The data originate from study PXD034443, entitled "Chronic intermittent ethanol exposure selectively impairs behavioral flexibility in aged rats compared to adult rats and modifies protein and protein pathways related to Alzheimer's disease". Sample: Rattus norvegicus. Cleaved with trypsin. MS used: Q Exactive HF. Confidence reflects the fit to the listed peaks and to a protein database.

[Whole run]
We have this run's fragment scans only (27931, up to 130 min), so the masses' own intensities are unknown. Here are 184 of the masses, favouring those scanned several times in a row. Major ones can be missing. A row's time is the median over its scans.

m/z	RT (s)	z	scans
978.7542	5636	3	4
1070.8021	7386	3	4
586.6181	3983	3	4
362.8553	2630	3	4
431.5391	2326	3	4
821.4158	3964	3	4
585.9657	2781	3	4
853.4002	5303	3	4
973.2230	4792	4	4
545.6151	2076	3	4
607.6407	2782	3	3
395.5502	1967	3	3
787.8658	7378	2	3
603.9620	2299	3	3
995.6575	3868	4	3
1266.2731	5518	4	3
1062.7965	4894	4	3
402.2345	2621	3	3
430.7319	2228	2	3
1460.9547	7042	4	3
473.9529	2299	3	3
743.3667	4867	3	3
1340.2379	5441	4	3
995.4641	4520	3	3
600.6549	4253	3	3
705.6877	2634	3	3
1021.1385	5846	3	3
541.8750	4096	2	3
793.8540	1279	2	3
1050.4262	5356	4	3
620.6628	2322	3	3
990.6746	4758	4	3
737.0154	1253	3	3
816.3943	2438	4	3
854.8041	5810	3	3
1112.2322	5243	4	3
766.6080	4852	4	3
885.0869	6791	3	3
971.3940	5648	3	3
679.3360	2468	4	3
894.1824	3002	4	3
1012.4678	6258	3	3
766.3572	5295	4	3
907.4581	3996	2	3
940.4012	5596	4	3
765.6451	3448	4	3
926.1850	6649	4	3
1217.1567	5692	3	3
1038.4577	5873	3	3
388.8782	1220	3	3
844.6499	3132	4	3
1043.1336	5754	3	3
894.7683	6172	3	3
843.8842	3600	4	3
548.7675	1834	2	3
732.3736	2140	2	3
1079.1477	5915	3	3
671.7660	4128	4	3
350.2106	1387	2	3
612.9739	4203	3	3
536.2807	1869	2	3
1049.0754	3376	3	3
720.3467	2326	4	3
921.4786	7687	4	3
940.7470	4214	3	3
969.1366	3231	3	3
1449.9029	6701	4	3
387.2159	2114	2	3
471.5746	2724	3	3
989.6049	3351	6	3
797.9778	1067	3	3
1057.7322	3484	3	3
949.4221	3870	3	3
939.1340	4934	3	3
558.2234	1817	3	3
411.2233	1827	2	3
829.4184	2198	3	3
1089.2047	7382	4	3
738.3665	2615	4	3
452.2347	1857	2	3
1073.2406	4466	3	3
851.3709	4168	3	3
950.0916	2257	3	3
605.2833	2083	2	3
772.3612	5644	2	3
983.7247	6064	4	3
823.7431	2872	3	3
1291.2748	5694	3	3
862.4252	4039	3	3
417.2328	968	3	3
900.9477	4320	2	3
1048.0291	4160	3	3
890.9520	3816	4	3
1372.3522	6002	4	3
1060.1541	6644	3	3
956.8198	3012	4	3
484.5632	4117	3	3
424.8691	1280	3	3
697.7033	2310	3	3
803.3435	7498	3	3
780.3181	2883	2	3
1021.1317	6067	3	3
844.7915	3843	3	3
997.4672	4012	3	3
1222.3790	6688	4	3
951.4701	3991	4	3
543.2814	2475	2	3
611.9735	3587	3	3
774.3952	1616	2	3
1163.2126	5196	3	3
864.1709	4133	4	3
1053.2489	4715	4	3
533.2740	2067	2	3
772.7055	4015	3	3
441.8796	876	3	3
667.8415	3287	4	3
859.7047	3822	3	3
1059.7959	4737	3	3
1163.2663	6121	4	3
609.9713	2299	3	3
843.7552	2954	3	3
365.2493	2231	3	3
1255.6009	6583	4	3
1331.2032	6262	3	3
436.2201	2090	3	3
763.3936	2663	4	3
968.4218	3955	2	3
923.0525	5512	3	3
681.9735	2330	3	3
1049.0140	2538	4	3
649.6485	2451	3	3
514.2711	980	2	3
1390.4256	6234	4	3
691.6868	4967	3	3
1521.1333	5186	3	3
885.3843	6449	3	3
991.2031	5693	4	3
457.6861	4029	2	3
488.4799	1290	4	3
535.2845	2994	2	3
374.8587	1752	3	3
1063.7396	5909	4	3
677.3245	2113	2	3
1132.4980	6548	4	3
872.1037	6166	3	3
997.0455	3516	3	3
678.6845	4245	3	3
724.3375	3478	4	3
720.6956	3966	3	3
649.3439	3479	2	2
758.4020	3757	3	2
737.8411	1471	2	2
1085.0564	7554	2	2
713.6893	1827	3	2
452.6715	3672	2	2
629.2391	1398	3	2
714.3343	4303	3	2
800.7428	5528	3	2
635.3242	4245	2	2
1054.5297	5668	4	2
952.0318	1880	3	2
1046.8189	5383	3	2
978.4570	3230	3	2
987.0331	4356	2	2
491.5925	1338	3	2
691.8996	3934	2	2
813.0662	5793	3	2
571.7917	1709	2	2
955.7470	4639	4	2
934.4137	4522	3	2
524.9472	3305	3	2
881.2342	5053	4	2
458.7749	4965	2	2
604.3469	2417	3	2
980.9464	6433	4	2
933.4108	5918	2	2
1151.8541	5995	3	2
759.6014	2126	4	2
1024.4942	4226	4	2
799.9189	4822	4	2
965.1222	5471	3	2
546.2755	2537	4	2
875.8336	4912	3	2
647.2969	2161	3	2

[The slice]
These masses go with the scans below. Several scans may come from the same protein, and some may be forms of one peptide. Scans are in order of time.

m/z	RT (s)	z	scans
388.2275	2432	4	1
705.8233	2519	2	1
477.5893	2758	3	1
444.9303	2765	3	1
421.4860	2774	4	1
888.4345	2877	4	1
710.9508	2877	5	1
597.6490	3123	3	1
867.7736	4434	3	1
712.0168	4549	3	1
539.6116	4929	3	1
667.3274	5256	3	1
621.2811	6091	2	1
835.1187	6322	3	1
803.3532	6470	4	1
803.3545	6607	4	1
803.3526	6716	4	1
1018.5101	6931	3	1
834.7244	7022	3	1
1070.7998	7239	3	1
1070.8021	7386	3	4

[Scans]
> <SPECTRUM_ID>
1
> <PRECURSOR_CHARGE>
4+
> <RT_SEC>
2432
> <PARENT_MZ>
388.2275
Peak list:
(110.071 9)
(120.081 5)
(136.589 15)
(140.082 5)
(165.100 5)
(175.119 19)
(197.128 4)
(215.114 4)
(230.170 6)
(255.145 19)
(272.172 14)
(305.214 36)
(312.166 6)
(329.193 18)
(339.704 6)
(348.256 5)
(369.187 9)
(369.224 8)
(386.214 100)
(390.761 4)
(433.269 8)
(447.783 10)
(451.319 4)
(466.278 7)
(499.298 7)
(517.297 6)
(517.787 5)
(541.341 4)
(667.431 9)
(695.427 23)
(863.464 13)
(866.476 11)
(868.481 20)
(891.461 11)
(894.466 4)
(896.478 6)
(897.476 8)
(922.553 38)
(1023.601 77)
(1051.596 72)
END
Labelled peaks:
175.12,y1 +R
272.17,y2 +P
136.59,y2 2+
329.19,y3 +G
165.10,y3 2+
386.21,y4 +G
499.30,y5 +L
695.43,b3 +[+304.2071]-RPH
433.27,b5 2+ +IG
922.55,b6 +G
1051.60,b7 +E
255.15,y2-NH3
312.17,y3-NH3
369.19,y4-NH3
541.34,b2-NH3
339.70,b3-NH3 2+
517.30,b7-H2O 2+
517.79,b7-NH3 2+
667.43,a3
1023.60,a7
110.07,immonium H
305.21,cleaved tag
First choice: [+304.2071]-RPHIGGELGGPR - fairly high, 85%; [+304.2071]-RPHLGGELGGPR - very low, 15%

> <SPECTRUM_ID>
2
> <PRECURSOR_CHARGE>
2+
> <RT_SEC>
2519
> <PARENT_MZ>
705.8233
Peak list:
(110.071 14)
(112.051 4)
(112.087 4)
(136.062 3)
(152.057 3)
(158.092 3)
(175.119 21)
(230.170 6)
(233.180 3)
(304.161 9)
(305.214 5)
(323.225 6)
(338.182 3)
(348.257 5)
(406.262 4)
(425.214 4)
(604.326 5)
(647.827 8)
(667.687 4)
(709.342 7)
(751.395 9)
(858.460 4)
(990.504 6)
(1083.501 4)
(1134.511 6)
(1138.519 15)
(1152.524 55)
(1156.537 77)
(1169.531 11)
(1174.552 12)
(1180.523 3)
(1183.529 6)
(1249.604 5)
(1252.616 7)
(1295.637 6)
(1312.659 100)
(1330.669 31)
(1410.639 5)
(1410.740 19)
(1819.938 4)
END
Labelled peaks:
175.12,y1 +R
338.18,y2 +Y
425.21,y3 +S
709.34,y5 +FH
406.26,b1 +[+304.2071]-T
158.09,y1-NH3
604.33,b3-H3PO4
751.40,b4-H3PO4
1410.64,parent
110.07,immonium H
112.09,immonium R-NH3
305.21,cleaved tag
First choice: [+304.2071]-TES[+79.9663]FHSYR - fairly high, 90%

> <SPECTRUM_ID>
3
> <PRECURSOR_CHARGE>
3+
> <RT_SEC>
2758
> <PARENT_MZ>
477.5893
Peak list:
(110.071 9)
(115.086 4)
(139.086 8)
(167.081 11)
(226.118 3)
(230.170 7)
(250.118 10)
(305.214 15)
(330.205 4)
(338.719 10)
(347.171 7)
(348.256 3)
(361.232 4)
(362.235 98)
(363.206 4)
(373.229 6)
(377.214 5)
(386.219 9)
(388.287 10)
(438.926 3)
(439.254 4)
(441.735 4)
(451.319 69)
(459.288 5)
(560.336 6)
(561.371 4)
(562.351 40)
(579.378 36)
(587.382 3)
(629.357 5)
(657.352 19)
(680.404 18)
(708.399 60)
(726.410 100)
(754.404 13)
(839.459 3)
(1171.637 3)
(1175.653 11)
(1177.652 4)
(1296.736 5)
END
Labelled peaks:
451.32,y1 +K[+304.2071]
579.38,y2 +Q
338.72,y3 2+ +P
362.24,b1 +[+304.2071]-G
459.29,b2 +P
561.37,y2-H2O
562.35,y2-NH3
330.21,y3-NH3 2+
373.23,y4-H3PO4 2+
657.35,b4-H3PO4
754.40,b5-H3PO4
560.34,a3
226.12,int PQ
305.21,cleaved tag
First choice: [+304.2071]-GPES[+79.9663]PQK[+304.2071] - fairly high, 95%

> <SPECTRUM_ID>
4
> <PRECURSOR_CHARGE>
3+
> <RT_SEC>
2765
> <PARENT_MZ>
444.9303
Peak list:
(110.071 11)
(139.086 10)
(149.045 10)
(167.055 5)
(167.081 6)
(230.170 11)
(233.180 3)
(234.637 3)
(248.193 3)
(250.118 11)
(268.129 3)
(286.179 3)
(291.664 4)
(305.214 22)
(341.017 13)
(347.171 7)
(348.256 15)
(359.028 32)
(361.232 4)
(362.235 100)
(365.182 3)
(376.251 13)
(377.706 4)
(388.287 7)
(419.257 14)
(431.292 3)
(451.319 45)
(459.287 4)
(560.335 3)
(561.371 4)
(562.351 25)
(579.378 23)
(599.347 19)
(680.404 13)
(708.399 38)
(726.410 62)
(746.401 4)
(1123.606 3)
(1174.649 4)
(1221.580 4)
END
Compared with scan 3, this peptide measures about 97.98 Da lighter. Recurring here: scan 3's b1, b2, y1 and y2.
Labelled peaks:
451.32,y1 +K[+304.2071]
579.38,y2 +Q
362.24,b1 +[+304.2071]-G
459.29,b2 +P
561.37,y2-H2O
562.35,y2-NH3
431.29,a2
560.34,a3
305.21,cleaved tag
First choice: [+304.2071]-GPES[-18.0106]PQK[+304.2071] - medium, 65%; [+304.2071]-GPE[-18.0106]SPQK[+304.2071] - very low, 20%

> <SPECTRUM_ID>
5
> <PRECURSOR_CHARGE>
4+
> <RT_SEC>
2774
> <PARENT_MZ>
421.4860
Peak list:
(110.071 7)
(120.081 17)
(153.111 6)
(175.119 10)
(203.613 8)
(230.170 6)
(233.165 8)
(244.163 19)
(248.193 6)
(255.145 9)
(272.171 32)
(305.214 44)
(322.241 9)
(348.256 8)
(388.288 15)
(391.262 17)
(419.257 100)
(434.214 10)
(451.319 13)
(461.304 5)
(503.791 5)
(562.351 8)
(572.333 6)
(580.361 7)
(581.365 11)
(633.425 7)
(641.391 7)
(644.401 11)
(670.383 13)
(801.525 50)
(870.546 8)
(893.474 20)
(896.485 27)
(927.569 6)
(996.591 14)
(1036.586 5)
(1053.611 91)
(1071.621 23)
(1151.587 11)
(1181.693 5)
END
Labelled peaks:
175.12,y1 +R
272.17,y2 +P
1151.59,y6
419.26,b1 +[+304.2071]-N
255.15,y2-NH3
1053.61,y6-H3PO4
391.26,a1
110.07,immonium H
305.21,cleaved tag
First choice: [+304.2071]-NLEHK[+304.2071]T[+79.9663]PR - low, 55%

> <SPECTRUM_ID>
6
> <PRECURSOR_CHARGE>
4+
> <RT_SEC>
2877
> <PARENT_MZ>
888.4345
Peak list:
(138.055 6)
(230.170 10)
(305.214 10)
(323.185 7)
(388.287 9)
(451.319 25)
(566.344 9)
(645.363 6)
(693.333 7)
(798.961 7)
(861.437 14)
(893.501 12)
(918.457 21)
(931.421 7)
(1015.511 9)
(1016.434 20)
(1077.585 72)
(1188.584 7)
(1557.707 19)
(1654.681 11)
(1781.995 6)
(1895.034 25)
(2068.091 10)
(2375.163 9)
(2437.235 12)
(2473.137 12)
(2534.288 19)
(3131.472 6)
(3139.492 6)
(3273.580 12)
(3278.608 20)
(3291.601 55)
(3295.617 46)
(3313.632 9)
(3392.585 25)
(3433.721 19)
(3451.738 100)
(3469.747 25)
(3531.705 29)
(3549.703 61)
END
Labelled peaks:
451.32,y1 +K[+304.2071]
566.34,y2 +D
893.50,y7
1077.59,y9 +PS
798.96,y11 2+ +SK[+304.2071]
1782.00,y13 +GQ
2068.09,y17
1016.43,b6
645.36,b3-H3PO4
323.19,b3-H3PO4 2+
861.44,b5-H3PO4
918.46,b6-H3PO4
1015.51,b7-H3PO4
693.33,b11-H3PO4 2+
1557.71,b13-H3PO4
1188.58,b19-H3PO4 2+
305.21,cleaved tag
First choice: [+304.2071]-RDS[+79.9663]SEGPPGSEGDGGGQSK[+304.2071]PSGGGGVDK[+304.2071] - fairly high, 85%

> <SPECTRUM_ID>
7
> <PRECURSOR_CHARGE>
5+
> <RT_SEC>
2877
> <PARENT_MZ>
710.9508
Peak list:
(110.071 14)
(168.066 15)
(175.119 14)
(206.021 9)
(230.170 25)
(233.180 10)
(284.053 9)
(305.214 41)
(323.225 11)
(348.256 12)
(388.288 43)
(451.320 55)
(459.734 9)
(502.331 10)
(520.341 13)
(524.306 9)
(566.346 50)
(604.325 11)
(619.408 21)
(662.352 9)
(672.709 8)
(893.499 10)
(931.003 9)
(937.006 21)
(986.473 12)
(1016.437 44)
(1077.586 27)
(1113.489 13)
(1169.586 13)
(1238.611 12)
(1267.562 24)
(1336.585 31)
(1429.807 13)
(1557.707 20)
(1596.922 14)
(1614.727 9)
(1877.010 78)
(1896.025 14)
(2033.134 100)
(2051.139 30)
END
Labelled peaks:
451.32,y1 +K[+304.2071]
566.35,y2 +D
893.50,y7
1077.59,y9 +PS
1596.92,y11 +SK[+304.2071]
1896.03,y15
1016.44,b6
1113.49,b7 +P
1267.56,b9 +PG
459.73,b6-H3PO4 2+
1169.59,b9-H3PO4
1336.59,b10-H2O
1557.71,b13-H3PO4
1614.73,b14-H3PO4
305.21,cleaved tag
First choice: [+304.2071]-RDSS[+79.9663]EGPPGSEGDGGGQSK[+304.2071]PSGGGGVDK[+304.2071] - low, 50%; [+304.2071]-RDS[+79.9663]SEGPPGSEGDGGGQSK[+304.2071]PSGGGGVDK[+304.2071] - low, 40%

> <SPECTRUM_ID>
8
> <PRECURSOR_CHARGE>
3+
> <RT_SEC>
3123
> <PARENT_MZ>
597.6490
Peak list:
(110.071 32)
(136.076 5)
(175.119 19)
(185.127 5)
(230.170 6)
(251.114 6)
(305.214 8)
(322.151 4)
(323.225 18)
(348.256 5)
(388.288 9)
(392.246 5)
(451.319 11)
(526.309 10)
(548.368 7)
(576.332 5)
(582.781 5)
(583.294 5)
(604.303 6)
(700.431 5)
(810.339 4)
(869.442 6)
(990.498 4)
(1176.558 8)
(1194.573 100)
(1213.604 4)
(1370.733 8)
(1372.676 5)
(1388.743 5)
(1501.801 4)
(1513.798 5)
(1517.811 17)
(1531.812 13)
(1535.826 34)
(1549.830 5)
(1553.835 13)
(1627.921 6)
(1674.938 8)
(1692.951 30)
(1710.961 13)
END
Labelled peaks:
175.12,y1 +R
604.30,y6
990.50,y9 +SWL
392.25,b1 +[+304.2071]-S
576.33,b3 +PS
869.44,b6-H2O
110.07,immonium H
305.21,cleaved tag
First choice: [+304.2071]-SPSHSSWLATEAGR selected as M+1 - medium, 65%

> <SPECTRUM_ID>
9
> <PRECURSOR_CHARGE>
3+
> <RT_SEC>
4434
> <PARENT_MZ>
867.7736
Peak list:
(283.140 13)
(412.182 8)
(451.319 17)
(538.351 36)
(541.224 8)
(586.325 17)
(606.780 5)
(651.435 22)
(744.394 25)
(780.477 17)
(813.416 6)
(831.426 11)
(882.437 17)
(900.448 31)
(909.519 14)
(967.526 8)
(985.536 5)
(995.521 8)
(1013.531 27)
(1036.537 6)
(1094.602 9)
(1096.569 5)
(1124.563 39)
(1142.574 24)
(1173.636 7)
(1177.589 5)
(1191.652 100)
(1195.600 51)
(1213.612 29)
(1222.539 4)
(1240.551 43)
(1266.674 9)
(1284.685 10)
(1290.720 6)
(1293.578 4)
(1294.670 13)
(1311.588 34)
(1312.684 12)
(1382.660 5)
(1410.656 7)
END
Labelled peaks:
451.32,y1 +K[+304.2071]
538.35,y2 +S
651.44,y3 +L
780.48,y4 +E
909.52,y5 +E
1094.60,y7 +GQ
1191.65,y8 +P
1290.72,y9 +V
586.33,b3 +[+304.2071]-GSH
744.39,b5 +GT
831.43,b6 +S
1240.55,b9 +S[+79.9663]LE
1311.59,b10 +A
1410.66,b11 +V
1173.64,y8-H2O
813.42,b6-H2O
900.45,b7-H3PO4
1013.53,b8-H3PO4
1142.57,b9-H3PO4
1222.54,b9-H2O
1213.61,b10-H3PO4
1293.58,b10-H2O
1312.68,b11-H3PO4
1382.66,a11
283.14,int PGQ
412.18,int PGQE
541.22,int PGQEE
First choice: [+304.2071]-GSHGTSS[+79.9663]LEAVPGQEELSK[+304.2071] - fairly high, 95%; [+304.2071]-GSHGTS[+79.9663]SLEAVPGQEELSK[+304.2071] - very low, 5%

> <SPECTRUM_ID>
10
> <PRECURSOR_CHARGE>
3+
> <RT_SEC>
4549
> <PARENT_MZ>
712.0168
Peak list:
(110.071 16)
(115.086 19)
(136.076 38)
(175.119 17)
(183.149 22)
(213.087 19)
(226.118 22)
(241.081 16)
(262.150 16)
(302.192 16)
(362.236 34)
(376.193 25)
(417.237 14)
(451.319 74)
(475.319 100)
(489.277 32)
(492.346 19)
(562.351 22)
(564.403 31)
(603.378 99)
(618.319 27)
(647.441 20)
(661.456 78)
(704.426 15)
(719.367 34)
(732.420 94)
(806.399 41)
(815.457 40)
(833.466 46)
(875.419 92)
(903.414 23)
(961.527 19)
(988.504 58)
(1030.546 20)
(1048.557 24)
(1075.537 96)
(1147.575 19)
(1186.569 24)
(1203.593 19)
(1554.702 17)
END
Labelled peaks:
175.12,y1 +R
262.15,y2 +S
376.19,y3 +N
489.28,y4 +L
618.32,y5 +E
719.37,y6 +T
806.40,y7 +S
362.24,b1 +[+304.2071]-G
475.32,b2 +L
603.38,b3 +Q
732.42,b4 +E
833.47,b5 +T
961.53,b6 +Q
1048.56,b7 +S
875.42,y8-H3PO4
988.50,y9-H3PO4
1075.54,y10-H3PO4
1203.59,y11-H3PO4
815.46,b5-H2O
1030.55,b7-H2O
704.43,a4
First choice: [+304.2071]-GLQETQSLS[+79.9663]STELNSR - fairly high, 95%

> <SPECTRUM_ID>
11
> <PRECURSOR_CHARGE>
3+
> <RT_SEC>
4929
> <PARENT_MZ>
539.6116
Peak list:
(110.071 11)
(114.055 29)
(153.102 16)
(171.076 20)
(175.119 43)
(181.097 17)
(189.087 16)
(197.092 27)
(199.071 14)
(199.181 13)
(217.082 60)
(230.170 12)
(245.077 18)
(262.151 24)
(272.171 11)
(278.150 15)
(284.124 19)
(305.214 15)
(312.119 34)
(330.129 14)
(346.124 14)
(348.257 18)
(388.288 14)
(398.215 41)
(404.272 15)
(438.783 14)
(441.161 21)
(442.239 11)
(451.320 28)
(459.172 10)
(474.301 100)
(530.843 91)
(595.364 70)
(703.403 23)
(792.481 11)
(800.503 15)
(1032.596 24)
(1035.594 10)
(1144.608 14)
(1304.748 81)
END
Labelled peaks:
175.12,y1 +R
262.15,y2 +S
404.27,y4 2+ +K[+304.2071]L
114.06,b1 +[+42.0106]-A
330.13,b3 +TD
459.17,b4 +E
438.78,y5-H3PO4 2+
474.30,y6-H3PO4 2+
530.84,y7-H3PO4 2+
595.36,y8-H3PO4 2+
1304.75,y9-H3PO4
703.40,y10-H3PO4 2+
197.09,b2-H2O
312.12,b3-H2O
441.16,b4-H2O
1144.61,b8-H3PO4
189.09,int TD-CO
199.07,int TD-H2O
217.08,int TD
245.08,int DE
346.12,int TDE
305.21,cleaved tag
First choice: [+42.0106]-ATDELAS[+79.9663]K[+304.2071]LSR - high, 99%

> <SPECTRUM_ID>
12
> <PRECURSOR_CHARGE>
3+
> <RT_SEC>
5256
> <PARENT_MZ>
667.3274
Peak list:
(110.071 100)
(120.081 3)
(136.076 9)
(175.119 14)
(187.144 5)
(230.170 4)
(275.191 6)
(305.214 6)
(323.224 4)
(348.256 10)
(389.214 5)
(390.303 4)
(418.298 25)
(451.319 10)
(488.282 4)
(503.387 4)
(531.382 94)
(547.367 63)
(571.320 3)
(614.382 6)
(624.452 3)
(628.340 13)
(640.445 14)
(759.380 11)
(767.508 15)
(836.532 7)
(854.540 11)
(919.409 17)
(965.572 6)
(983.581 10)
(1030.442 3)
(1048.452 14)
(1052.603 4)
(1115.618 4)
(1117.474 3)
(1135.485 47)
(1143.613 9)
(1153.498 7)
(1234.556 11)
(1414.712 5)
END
Labelled peaks:
175.12,y1 +R
389.21,y3 +DV
488.28,y4 +V
418.30,b1 +[+304.2071]-L
531.38,b2 +L
767.51,b4 +HV
854.54,b5 +S
983.58,b6 +E
1143.61,b7 +C[+57.0215]
571.32,y5-H3PO4
628.34,y6-H3PO4
759.38,y7-H3PO4
919.41,y8-H3PO4
1048.45,y9-H3PO4
1135.49,y10-H3PO4
1234.56,y11-H3PO4
836.53,b5-H2O
965.57,b6-H2O
1414.71,b10-H3PO4
390.30,a1
503.39,a2
640.45,a3
1115.62,a7
110.07,immonium H
305.21,cleaved tag
First choice: [+304.2071]-LLHVSEC[+57.0215]MGT[+79.9663]VDVR - high, 99%

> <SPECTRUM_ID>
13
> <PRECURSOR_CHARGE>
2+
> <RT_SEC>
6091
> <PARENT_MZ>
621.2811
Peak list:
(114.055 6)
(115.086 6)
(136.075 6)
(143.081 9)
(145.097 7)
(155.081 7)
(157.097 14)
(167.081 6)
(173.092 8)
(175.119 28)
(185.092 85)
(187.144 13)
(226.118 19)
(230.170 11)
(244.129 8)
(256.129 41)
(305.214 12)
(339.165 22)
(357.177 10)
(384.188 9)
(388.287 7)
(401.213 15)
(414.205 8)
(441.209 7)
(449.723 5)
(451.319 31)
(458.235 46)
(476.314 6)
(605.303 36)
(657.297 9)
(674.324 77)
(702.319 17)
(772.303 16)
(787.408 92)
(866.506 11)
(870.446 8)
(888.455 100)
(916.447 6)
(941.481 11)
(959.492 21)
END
Labelled peaks:
175.12,y1 +R
401.21,y3 +PE
458.24,y4 +G
605.30,y5 +F
772.30,y6 +S[+79.9663]
114.06,b1 +[+42.0106]-A
185.09,b2 +A
256.13,b3 +A
357.18,b4 +T
384.19,y3-NH3
441.21,y4-NH3
674.32,y6-H3PO4
787.41,y7-H3PO4
888.46,y8-H3PO4
959.49,y9-H3PO4
167.08,b2-H2O
339.17,b4-H2O
157.10,a2
115.09,int AA-CO
143.08,int AA
145.10,int AT-CO
155.08,int GP
173.09,int AT
226.12,int AAT-H2O
244.13,int AAT
First choice: [+42.0106]-AAATLS[+79.9663]FGPER - high, 99%

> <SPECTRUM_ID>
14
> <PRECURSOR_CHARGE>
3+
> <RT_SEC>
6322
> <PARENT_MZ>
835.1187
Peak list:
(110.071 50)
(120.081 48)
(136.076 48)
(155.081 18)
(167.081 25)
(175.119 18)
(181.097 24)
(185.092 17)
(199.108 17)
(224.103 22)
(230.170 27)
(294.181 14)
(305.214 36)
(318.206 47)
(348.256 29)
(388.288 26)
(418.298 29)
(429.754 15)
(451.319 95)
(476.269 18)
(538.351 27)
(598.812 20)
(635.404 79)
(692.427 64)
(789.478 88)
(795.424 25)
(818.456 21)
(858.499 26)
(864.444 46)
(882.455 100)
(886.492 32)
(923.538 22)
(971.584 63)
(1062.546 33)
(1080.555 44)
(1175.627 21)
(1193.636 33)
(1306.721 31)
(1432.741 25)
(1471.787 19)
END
Labelled peaks:
451.32,y1 +K[+304.2071]
538.35,y2 +S
635.40,y3 +P
318.21,y3 2+
692.43,y4 +G
789.48,y5 +P
418.30,b1 +[+304.2071]-I
795.42,b4 +M[+15.9949]ET
882.46,b5 +S
1080.56,b7 +PT
1193.64,b8 +L
1306.72,b9 +L
858.50,y6-H3PO4
429.75,y6-H3PO4 2+
971.58,y7-H3PO4
818.46,b5-CH4SO
864.44,b5-H2O
1062.55,b7-H2O
1175.63,b8-H2O
155.08,int PG
167.08,int SP-H2O
181.10,int PT-H2O
185.09,int SP
199.11,int PT
305.21,cleaved tag
First choice: [+304.2071]-IM[+15.9949]ETSPTLLQIS[+79.9663]PGPSK[+304.2071] - high, 99%

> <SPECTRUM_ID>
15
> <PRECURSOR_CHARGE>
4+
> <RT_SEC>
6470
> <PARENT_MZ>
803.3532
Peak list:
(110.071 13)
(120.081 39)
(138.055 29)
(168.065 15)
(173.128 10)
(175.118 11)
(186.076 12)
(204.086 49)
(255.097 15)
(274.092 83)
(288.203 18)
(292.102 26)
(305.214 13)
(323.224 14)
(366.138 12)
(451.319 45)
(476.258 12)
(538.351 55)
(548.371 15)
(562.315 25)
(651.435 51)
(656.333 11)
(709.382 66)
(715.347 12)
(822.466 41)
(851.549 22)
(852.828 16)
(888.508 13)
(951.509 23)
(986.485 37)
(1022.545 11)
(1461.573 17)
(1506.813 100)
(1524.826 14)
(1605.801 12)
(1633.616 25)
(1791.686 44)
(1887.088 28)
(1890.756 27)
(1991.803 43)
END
Labelled peaks:
175.12,y1 +R
562.32,b2 +[+304.2071]-EQ
709.38,b3 +F
822.47,b4 +L
951.51,b5 +E
1022.55,b6 +A
715.35,y6-H3PO4
1461.57,y12-H3PO4
1633.62,y14-H3PO4
852.83,y15-H3PO4 2+
1791.69,y16-H3PO4
1890.76,y17-H3PO4
1991.80,y18-H3PO4
120.08,immonium F
305.21,cleaved tag
First choice: [+304.2071]-EQFLEAVTVSAGDEEEDEDGS[+79.9663]REER - high, 98%

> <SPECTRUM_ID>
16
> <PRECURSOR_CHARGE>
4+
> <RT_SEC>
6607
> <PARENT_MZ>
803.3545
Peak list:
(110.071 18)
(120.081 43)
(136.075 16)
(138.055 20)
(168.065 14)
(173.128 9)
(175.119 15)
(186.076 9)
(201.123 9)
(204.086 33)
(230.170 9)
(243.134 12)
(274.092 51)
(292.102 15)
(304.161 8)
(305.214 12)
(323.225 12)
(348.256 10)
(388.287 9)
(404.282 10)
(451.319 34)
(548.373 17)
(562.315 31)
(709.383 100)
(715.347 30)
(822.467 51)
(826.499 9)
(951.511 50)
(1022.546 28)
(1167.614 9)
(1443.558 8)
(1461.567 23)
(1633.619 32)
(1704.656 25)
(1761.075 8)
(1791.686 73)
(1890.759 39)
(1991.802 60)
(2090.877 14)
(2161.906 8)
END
Same precursor as scan 15, but 2 min later. The peaks in common include scan 15's b2, b3, b4, b5, b6 and y1.
Labelled peaks:
175.12,y1 +R
304.16,y2 +E
562.32,b2 +[+304.2071]-EQ
709.38,b3 +F
822.47,b4 +L
951.51,b5 +E
1022.55,b6 +A
715.35,y6-H3PO4
1461.57,y12-H3PO4
1633.62,y14-H3PO4
1704.66,y15-H3PO4
1791.69,y16-H3PO4
1890.76,y17-H3PO4
1991.80,y18-H3PO4
2090.88,y19-H3PO4
2161.91,y20-H3PO4
173.13,int VT-CO
201.12,int VT
243.13,int LE
120.08,immonium F
305.21,cleaved tag
First choice: [+304.2071]-EQFLEAVTVSAGDEEEDEDGS[+79.9663]REER - high, 98%

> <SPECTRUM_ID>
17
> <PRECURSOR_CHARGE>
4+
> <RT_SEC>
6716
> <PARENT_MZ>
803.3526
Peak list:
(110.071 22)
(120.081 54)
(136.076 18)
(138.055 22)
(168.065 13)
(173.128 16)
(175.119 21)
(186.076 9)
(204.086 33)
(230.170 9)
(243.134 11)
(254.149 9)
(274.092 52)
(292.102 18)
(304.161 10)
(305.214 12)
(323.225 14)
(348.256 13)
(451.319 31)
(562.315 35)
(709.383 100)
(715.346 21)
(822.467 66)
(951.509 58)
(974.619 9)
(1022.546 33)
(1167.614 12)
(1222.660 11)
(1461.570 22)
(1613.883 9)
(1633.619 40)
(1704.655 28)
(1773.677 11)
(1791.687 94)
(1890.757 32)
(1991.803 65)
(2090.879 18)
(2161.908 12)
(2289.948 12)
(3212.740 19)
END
The same precursor as scan 15, but 4 min later. Recurring here: scan 15's b2, b3, b4, b5, b6 and y1.
Labelled peaks:
175.12,y1 +R
304.16,y2 +E
562.32,b2 +[+304.2071]-EQ
709.38,b3 +F
822.47,b4 +L
951.51,b5 +E
1022.55,b6 +A
1222.66,b8 +VT
715.35,y6-H3PO4
1461.57,y12-H3PO4
1633.62,y14-H3PO4
1704.66,y15-H3PO4
1791.69,y16-H3PO4
1890.76,y17-H3PO4
1991.80,y18-H3PO4
2090.88,y19-H3PO4
2161.91,y20-H3PO4
243.13,int LE
120.08,immonium F
305.21,cleaved tag
First choice: [+304.2071]-EQFLEAVTVSAGDEEEDEDGS[+79.9663]REER - high, 98%

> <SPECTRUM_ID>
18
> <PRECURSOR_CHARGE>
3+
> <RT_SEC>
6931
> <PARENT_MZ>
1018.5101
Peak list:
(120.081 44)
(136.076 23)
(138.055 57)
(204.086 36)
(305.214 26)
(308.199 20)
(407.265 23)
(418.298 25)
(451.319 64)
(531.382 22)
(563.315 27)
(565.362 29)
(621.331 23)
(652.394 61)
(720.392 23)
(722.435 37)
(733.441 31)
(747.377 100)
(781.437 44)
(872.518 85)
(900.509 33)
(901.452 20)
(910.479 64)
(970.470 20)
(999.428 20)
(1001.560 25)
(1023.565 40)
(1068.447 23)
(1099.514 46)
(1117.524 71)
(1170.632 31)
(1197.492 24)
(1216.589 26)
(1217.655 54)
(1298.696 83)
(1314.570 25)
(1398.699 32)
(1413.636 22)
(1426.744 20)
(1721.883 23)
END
Labelled peaks:
451.32,y1 +K[+304.2071]
565.36,y2 +N
652.39,y3 +S
781.44,y4 +E
910.48,y5 +E
1023.57,y6 +L
1170.63,y7 +F
1298.70,y8 +Q
1426.74,y9 +Q
621.33,b3 +[+304.2071]-MNA
999.43,b7
1314.57,b10 +SEV
1413.64,b11 +V
747.38,b5-H3PO4
901.45,b7-H3PO4
1068.45,b8-H2O
1117.52,b9-H3PO4
1197.49,b9-H2O
1216.59,b10-H3PO4
120.08,immonium F
305.21,cleaved tag
First choice: [+304.2071]-MNAGS[+79.9663]PGSEVVTLQQFLEESNK[+304.2071] - high, 99%

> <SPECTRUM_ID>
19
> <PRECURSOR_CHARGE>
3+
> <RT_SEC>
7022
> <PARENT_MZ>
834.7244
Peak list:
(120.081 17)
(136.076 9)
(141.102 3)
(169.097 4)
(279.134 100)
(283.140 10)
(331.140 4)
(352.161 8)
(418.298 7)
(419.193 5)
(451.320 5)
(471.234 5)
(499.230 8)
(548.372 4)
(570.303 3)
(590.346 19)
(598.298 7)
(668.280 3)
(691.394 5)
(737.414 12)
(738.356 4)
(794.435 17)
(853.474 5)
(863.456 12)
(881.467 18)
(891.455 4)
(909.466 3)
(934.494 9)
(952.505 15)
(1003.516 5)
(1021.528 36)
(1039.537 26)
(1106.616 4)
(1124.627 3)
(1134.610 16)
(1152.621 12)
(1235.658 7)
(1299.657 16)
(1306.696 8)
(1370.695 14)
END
Labelled peaks:
279.13,y2 +PY
418.30,b1 +[+304.2071]-L
590.35,b3 +GD
737.41,b4 +F
794.44,b5 +G
881.47,b6 +S
952.51,b7 +A
1039.54,b8 +S
1152.62,b9 +I
1299.66,b10 +M[+15.9949]
1370.70,b11 +A
419.19,y4-H3PO4
863.46,b6-H2O
934.49,b7-H2O
1021.53,b8-H2O
1134.61,b9-H2O
1235.66,b10-CH4SO
1306.70,b11-CH4SO
853.47,a6
1124.63,a9
141.10,int AP-CO
169.10,int AP
283.14,int PAN
120.08,immonium F
136.08,immonium Y
First choice: [+304.2071]-LGDFGSASIM[+15.9949]APANSFVGT[+79.9663]PY - medium, 70%; [+304.2071]-LGDFGSASIM[+15.9949]APANS[+79.9663]FVGTPY - very low, 30%

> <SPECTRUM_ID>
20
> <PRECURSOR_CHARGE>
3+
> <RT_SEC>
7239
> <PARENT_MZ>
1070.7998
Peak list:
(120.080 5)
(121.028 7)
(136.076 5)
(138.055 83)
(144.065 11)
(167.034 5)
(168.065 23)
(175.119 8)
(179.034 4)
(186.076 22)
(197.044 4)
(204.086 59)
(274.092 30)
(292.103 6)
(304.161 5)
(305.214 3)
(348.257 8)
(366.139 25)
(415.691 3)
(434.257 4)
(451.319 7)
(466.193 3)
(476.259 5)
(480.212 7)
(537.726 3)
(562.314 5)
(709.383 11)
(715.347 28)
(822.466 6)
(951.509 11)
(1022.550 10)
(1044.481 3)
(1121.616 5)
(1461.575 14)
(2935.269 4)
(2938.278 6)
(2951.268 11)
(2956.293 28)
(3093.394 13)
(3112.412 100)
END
Same neutral mass as scan 17, at another charge, but 9 min later. The peaks in common include that scan's b2, b3, b4, b5, b6, y1 and y2.
Labelled peaks:
175.12,y1 +R
304.16,y2 +E
434.26,b1 +[+304.2071]-E
562.31,b2 +Q
709.38,b3 +F
822.47,b4 +L
951.51,b5 +E
1022.55,b6 +A
1121.62,b7 +V
715.35,y6-H3PO4
415.69,y7-H3PO4 2+
480.21,y8-H3PO4 2+
537.73,y9-H3PO4 2+
1461.58,y12-H3PO4
2938.28,b24-H3PO4
120.08,immonium F
305.21,cleaved tag
First choice: [+304.2071]-EQFLEAVTVSAGDEEEDEDGS[+79.9663]REER - high, 99%

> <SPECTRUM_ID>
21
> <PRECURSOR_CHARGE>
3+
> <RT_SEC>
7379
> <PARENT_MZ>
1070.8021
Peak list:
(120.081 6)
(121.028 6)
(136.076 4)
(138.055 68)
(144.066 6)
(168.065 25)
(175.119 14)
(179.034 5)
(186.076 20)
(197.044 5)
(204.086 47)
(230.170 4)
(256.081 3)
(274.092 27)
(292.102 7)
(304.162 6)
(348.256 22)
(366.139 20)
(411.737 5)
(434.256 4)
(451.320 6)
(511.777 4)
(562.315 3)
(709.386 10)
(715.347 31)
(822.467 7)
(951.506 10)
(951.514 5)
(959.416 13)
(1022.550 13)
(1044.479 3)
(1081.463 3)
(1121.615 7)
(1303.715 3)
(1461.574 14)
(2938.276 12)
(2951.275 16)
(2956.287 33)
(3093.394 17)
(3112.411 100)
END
The same neutral mass as scan 15, in a different charge state, but 15 min later. The peaks in common include scan 15's b2, b3, b4, b5, b6 and y1.
Labelled peaks:
175.12,y1 +R
304.16,y2 +E
434.26,b1 +[+304.2071]-E
562.32,b2 +Q
709.39,b3 +F
822.47,b4 +L
951.51,b5 +E
1022.55,b6 +A
1121.62,b7 +V
715.35,y6-H3PO4
959.42,y8-H3PO4
1461.57,y12-H3PO4
1081.46,y20-H3PO4 2+
1303.72,b9-H2O
2938.28,b24-H3PO4
120.08,immonium F
First choice: [+304.2071]-EQFLEAVTVSAGDEEEDEDGS[+79.9663]REER - high, 98%

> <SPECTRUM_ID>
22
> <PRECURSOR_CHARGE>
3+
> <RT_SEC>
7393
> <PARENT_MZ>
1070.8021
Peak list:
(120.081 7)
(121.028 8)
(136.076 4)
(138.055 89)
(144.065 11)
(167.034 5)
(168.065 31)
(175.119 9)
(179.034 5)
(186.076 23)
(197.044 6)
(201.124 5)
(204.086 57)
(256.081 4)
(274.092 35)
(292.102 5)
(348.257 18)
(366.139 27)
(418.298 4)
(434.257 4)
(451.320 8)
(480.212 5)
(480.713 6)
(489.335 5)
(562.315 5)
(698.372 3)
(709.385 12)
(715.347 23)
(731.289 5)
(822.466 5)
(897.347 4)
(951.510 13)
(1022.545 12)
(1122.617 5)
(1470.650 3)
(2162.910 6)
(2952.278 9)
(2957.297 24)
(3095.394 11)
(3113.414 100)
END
The same precursor as scan 21 and at about the same time. The peaks in common include scan 21's b1, b2, b3, b4, b5, b6 and y1.
Labelled peaks:
175.12,y1 +R
434.26,b1 +[+304.2071]-E
562.32,b2 +Q
709.39,b3 +F
822.47,b4 +L
951.51,b5 +E
1022.55,b6 +A
715.35,y6-H3PO4
480.21,y8-H3PO4 2+
731.29,y12-H3PO4 2+
120.08,immonium F
480.71,y8-H3PO4 2+ iso1
First choice: [+304.2071]-EQFLEAVTVSAGDEEEDEDGS[+79.9663]REER - fairly high, 90%

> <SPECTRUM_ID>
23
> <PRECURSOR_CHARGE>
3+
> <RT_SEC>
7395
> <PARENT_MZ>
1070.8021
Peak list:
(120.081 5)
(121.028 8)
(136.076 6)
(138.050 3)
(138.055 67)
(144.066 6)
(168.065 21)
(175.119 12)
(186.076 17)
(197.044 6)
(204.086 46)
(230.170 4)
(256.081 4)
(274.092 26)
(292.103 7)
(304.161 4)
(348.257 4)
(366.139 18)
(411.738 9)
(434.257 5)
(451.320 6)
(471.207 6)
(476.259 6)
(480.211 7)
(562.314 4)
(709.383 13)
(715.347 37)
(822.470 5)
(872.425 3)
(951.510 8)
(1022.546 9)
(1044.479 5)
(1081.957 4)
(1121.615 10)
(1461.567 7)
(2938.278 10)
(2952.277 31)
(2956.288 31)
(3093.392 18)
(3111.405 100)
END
The same precursor as scan 21 and at about the same time. Shared peaks include scan 21's b2, b3, b4, b5, b6, b7, y1 and y2.
Labelled peaks:
175.12,y1 +R
304.16,y2 +E
434.26,b1 +[+304.2071]-E
562.31,b2 +Q
709.38,b3 +F
822.47,b4 +L
951.51,b5 +E
1022.55,b6 +A
1121.62,b7 +V
715.35,y6-H3PO4
480.21,y8-H3PO4 2+
1461.57,y12-H3PO4
2938.28,b24-H3PO4
120.08,immonium F
First choice: [+304.2071]-EQFLEAVTVSAGDEEEDEDGS[+79.9663]REER - high, 99%

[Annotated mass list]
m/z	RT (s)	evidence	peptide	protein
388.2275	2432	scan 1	[+304.2071]-RPHIGGELGGPR	Slc8a2 (or a close relative)
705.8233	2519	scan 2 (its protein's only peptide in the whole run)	[+304.2071]-TES[+79.9663]FHSYR	Kctd3 (rests on one peptide)
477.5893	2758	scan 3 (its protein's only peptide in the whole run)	[+304.2071]-GPES[+79.9663]PQK[+304.2071]	Ankrd13d (rests on one peptide)
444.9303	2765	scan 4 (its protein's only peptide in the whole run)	[+304.2071]-GPES[-18.0106]PQK[+304.2071] (site uncertain)	Ankrd13d (rests on one peptide)
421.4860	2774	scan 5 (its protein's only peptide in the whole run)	[+304.2071]-NLEHK[+304.2071]T[+79.9663]PR (uncertain)	Ankef1, if the peptide is right (rests on one peptide)
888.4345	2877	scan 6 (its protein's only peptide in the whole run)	[+304.2071]-RDS[+79.9663]SEGPPGSEGDGGGQSK[+304.2071]PSGGGGVDK[+304.2071]	Snrk (rests on one peptide)
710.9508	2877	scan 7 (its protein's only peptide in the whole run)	[+304.2071]-RDSS[+79.9663]EGPPGSEGDGGGQSK[+304.2071]PSGGGGVDK[+304.2071] (site uncertain)	Snrk (rests on one peptide)
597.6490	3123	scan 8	[+304.2071]-SPSHSSWLATEAGR selected as M+1 (uncertain)	Rab11fip5, if the peptide is right
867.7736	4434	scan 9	[+304.2071]-GSHGTSS[+79.9663]LEAVPGQEELSK[+304.2071] (site uncertain)	Rab11fip5
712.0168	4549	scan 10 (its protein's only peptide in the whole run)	[+304.2071]-GLQETQSLS[+79.9663]STELNSR	Shroom1 (rests on one peptide)
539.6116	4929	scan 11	[+42.0106]-ATDELAS[+79.9663]K[+304.2071]LSR	Efhd2
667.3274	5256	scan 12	[+304.2071]-LLHVSEC[+57.0215]MGT[+79.9663]VDVR	Slc8a2
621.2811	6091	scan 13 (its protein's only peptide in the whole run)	[+42.0106]-AAATLS[+79.9663]FGPER	Nisch (rests on one peptide)
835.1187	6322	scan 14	[+304.2071]-IM[+15.9949]ETSPTLLQIS[+79.9663]PGPSK[+304.2071]	Rab11fip5
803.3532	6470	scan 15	[+304.2071]-EQFLEAVTVSAGDEEEDEDGS[+79.9663]REER	Slc8a2
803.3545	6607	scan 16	[+304.2071]-EQFLEAVTVSAGDEEEDEDGS[+79.9663]REER	Slc8a2
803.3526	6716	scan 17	[+304.2071]-EQFLEAVTVSAGDEEEDEDGS[+79.9663]REER	Slc8a2
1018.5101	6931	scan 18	[+304.2071]-MNAGS[+79.9663]PGSEVVTLQQFLEESNK[+304.2071]	Ccdc88a
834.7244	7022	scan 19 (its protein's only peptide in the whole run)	[+304.2071]-LGDFGSASIM[+15.9949]APANSFVGT[+79.9663]PY (site uncertain)	Taok2 (rests on one peptide)
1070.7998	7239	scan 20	[+304.2071]-EQFLEAVTVSAGDEEEDEDGS[+79.9663]REER	Slc8a2
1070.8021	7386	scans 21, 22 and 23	[+304.2071]-EQFLEAVTVSAGDEEEDEDGS[+79.9663]REER	Slc8a2

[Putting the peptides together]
- Scans 1, 12, 15, 16, 17, 20, 21, 22 and 23: 3 peptides of Sodium/calcium exchanger 2 (Slc8a2, P48768). These scans cover residues 531-544, 693-717 and 878-889 of its 921 residues. 1 of the peptides could also come from a close relative.
- Scans 9 and 14: 2 peptides of Rab11 family-interacting protein 5 (Rab11fip5, A0A0G2K1W1). These scans cover residues 389-407 and 1301-1317 of its 1317 residues. Scan 8 may belong here too.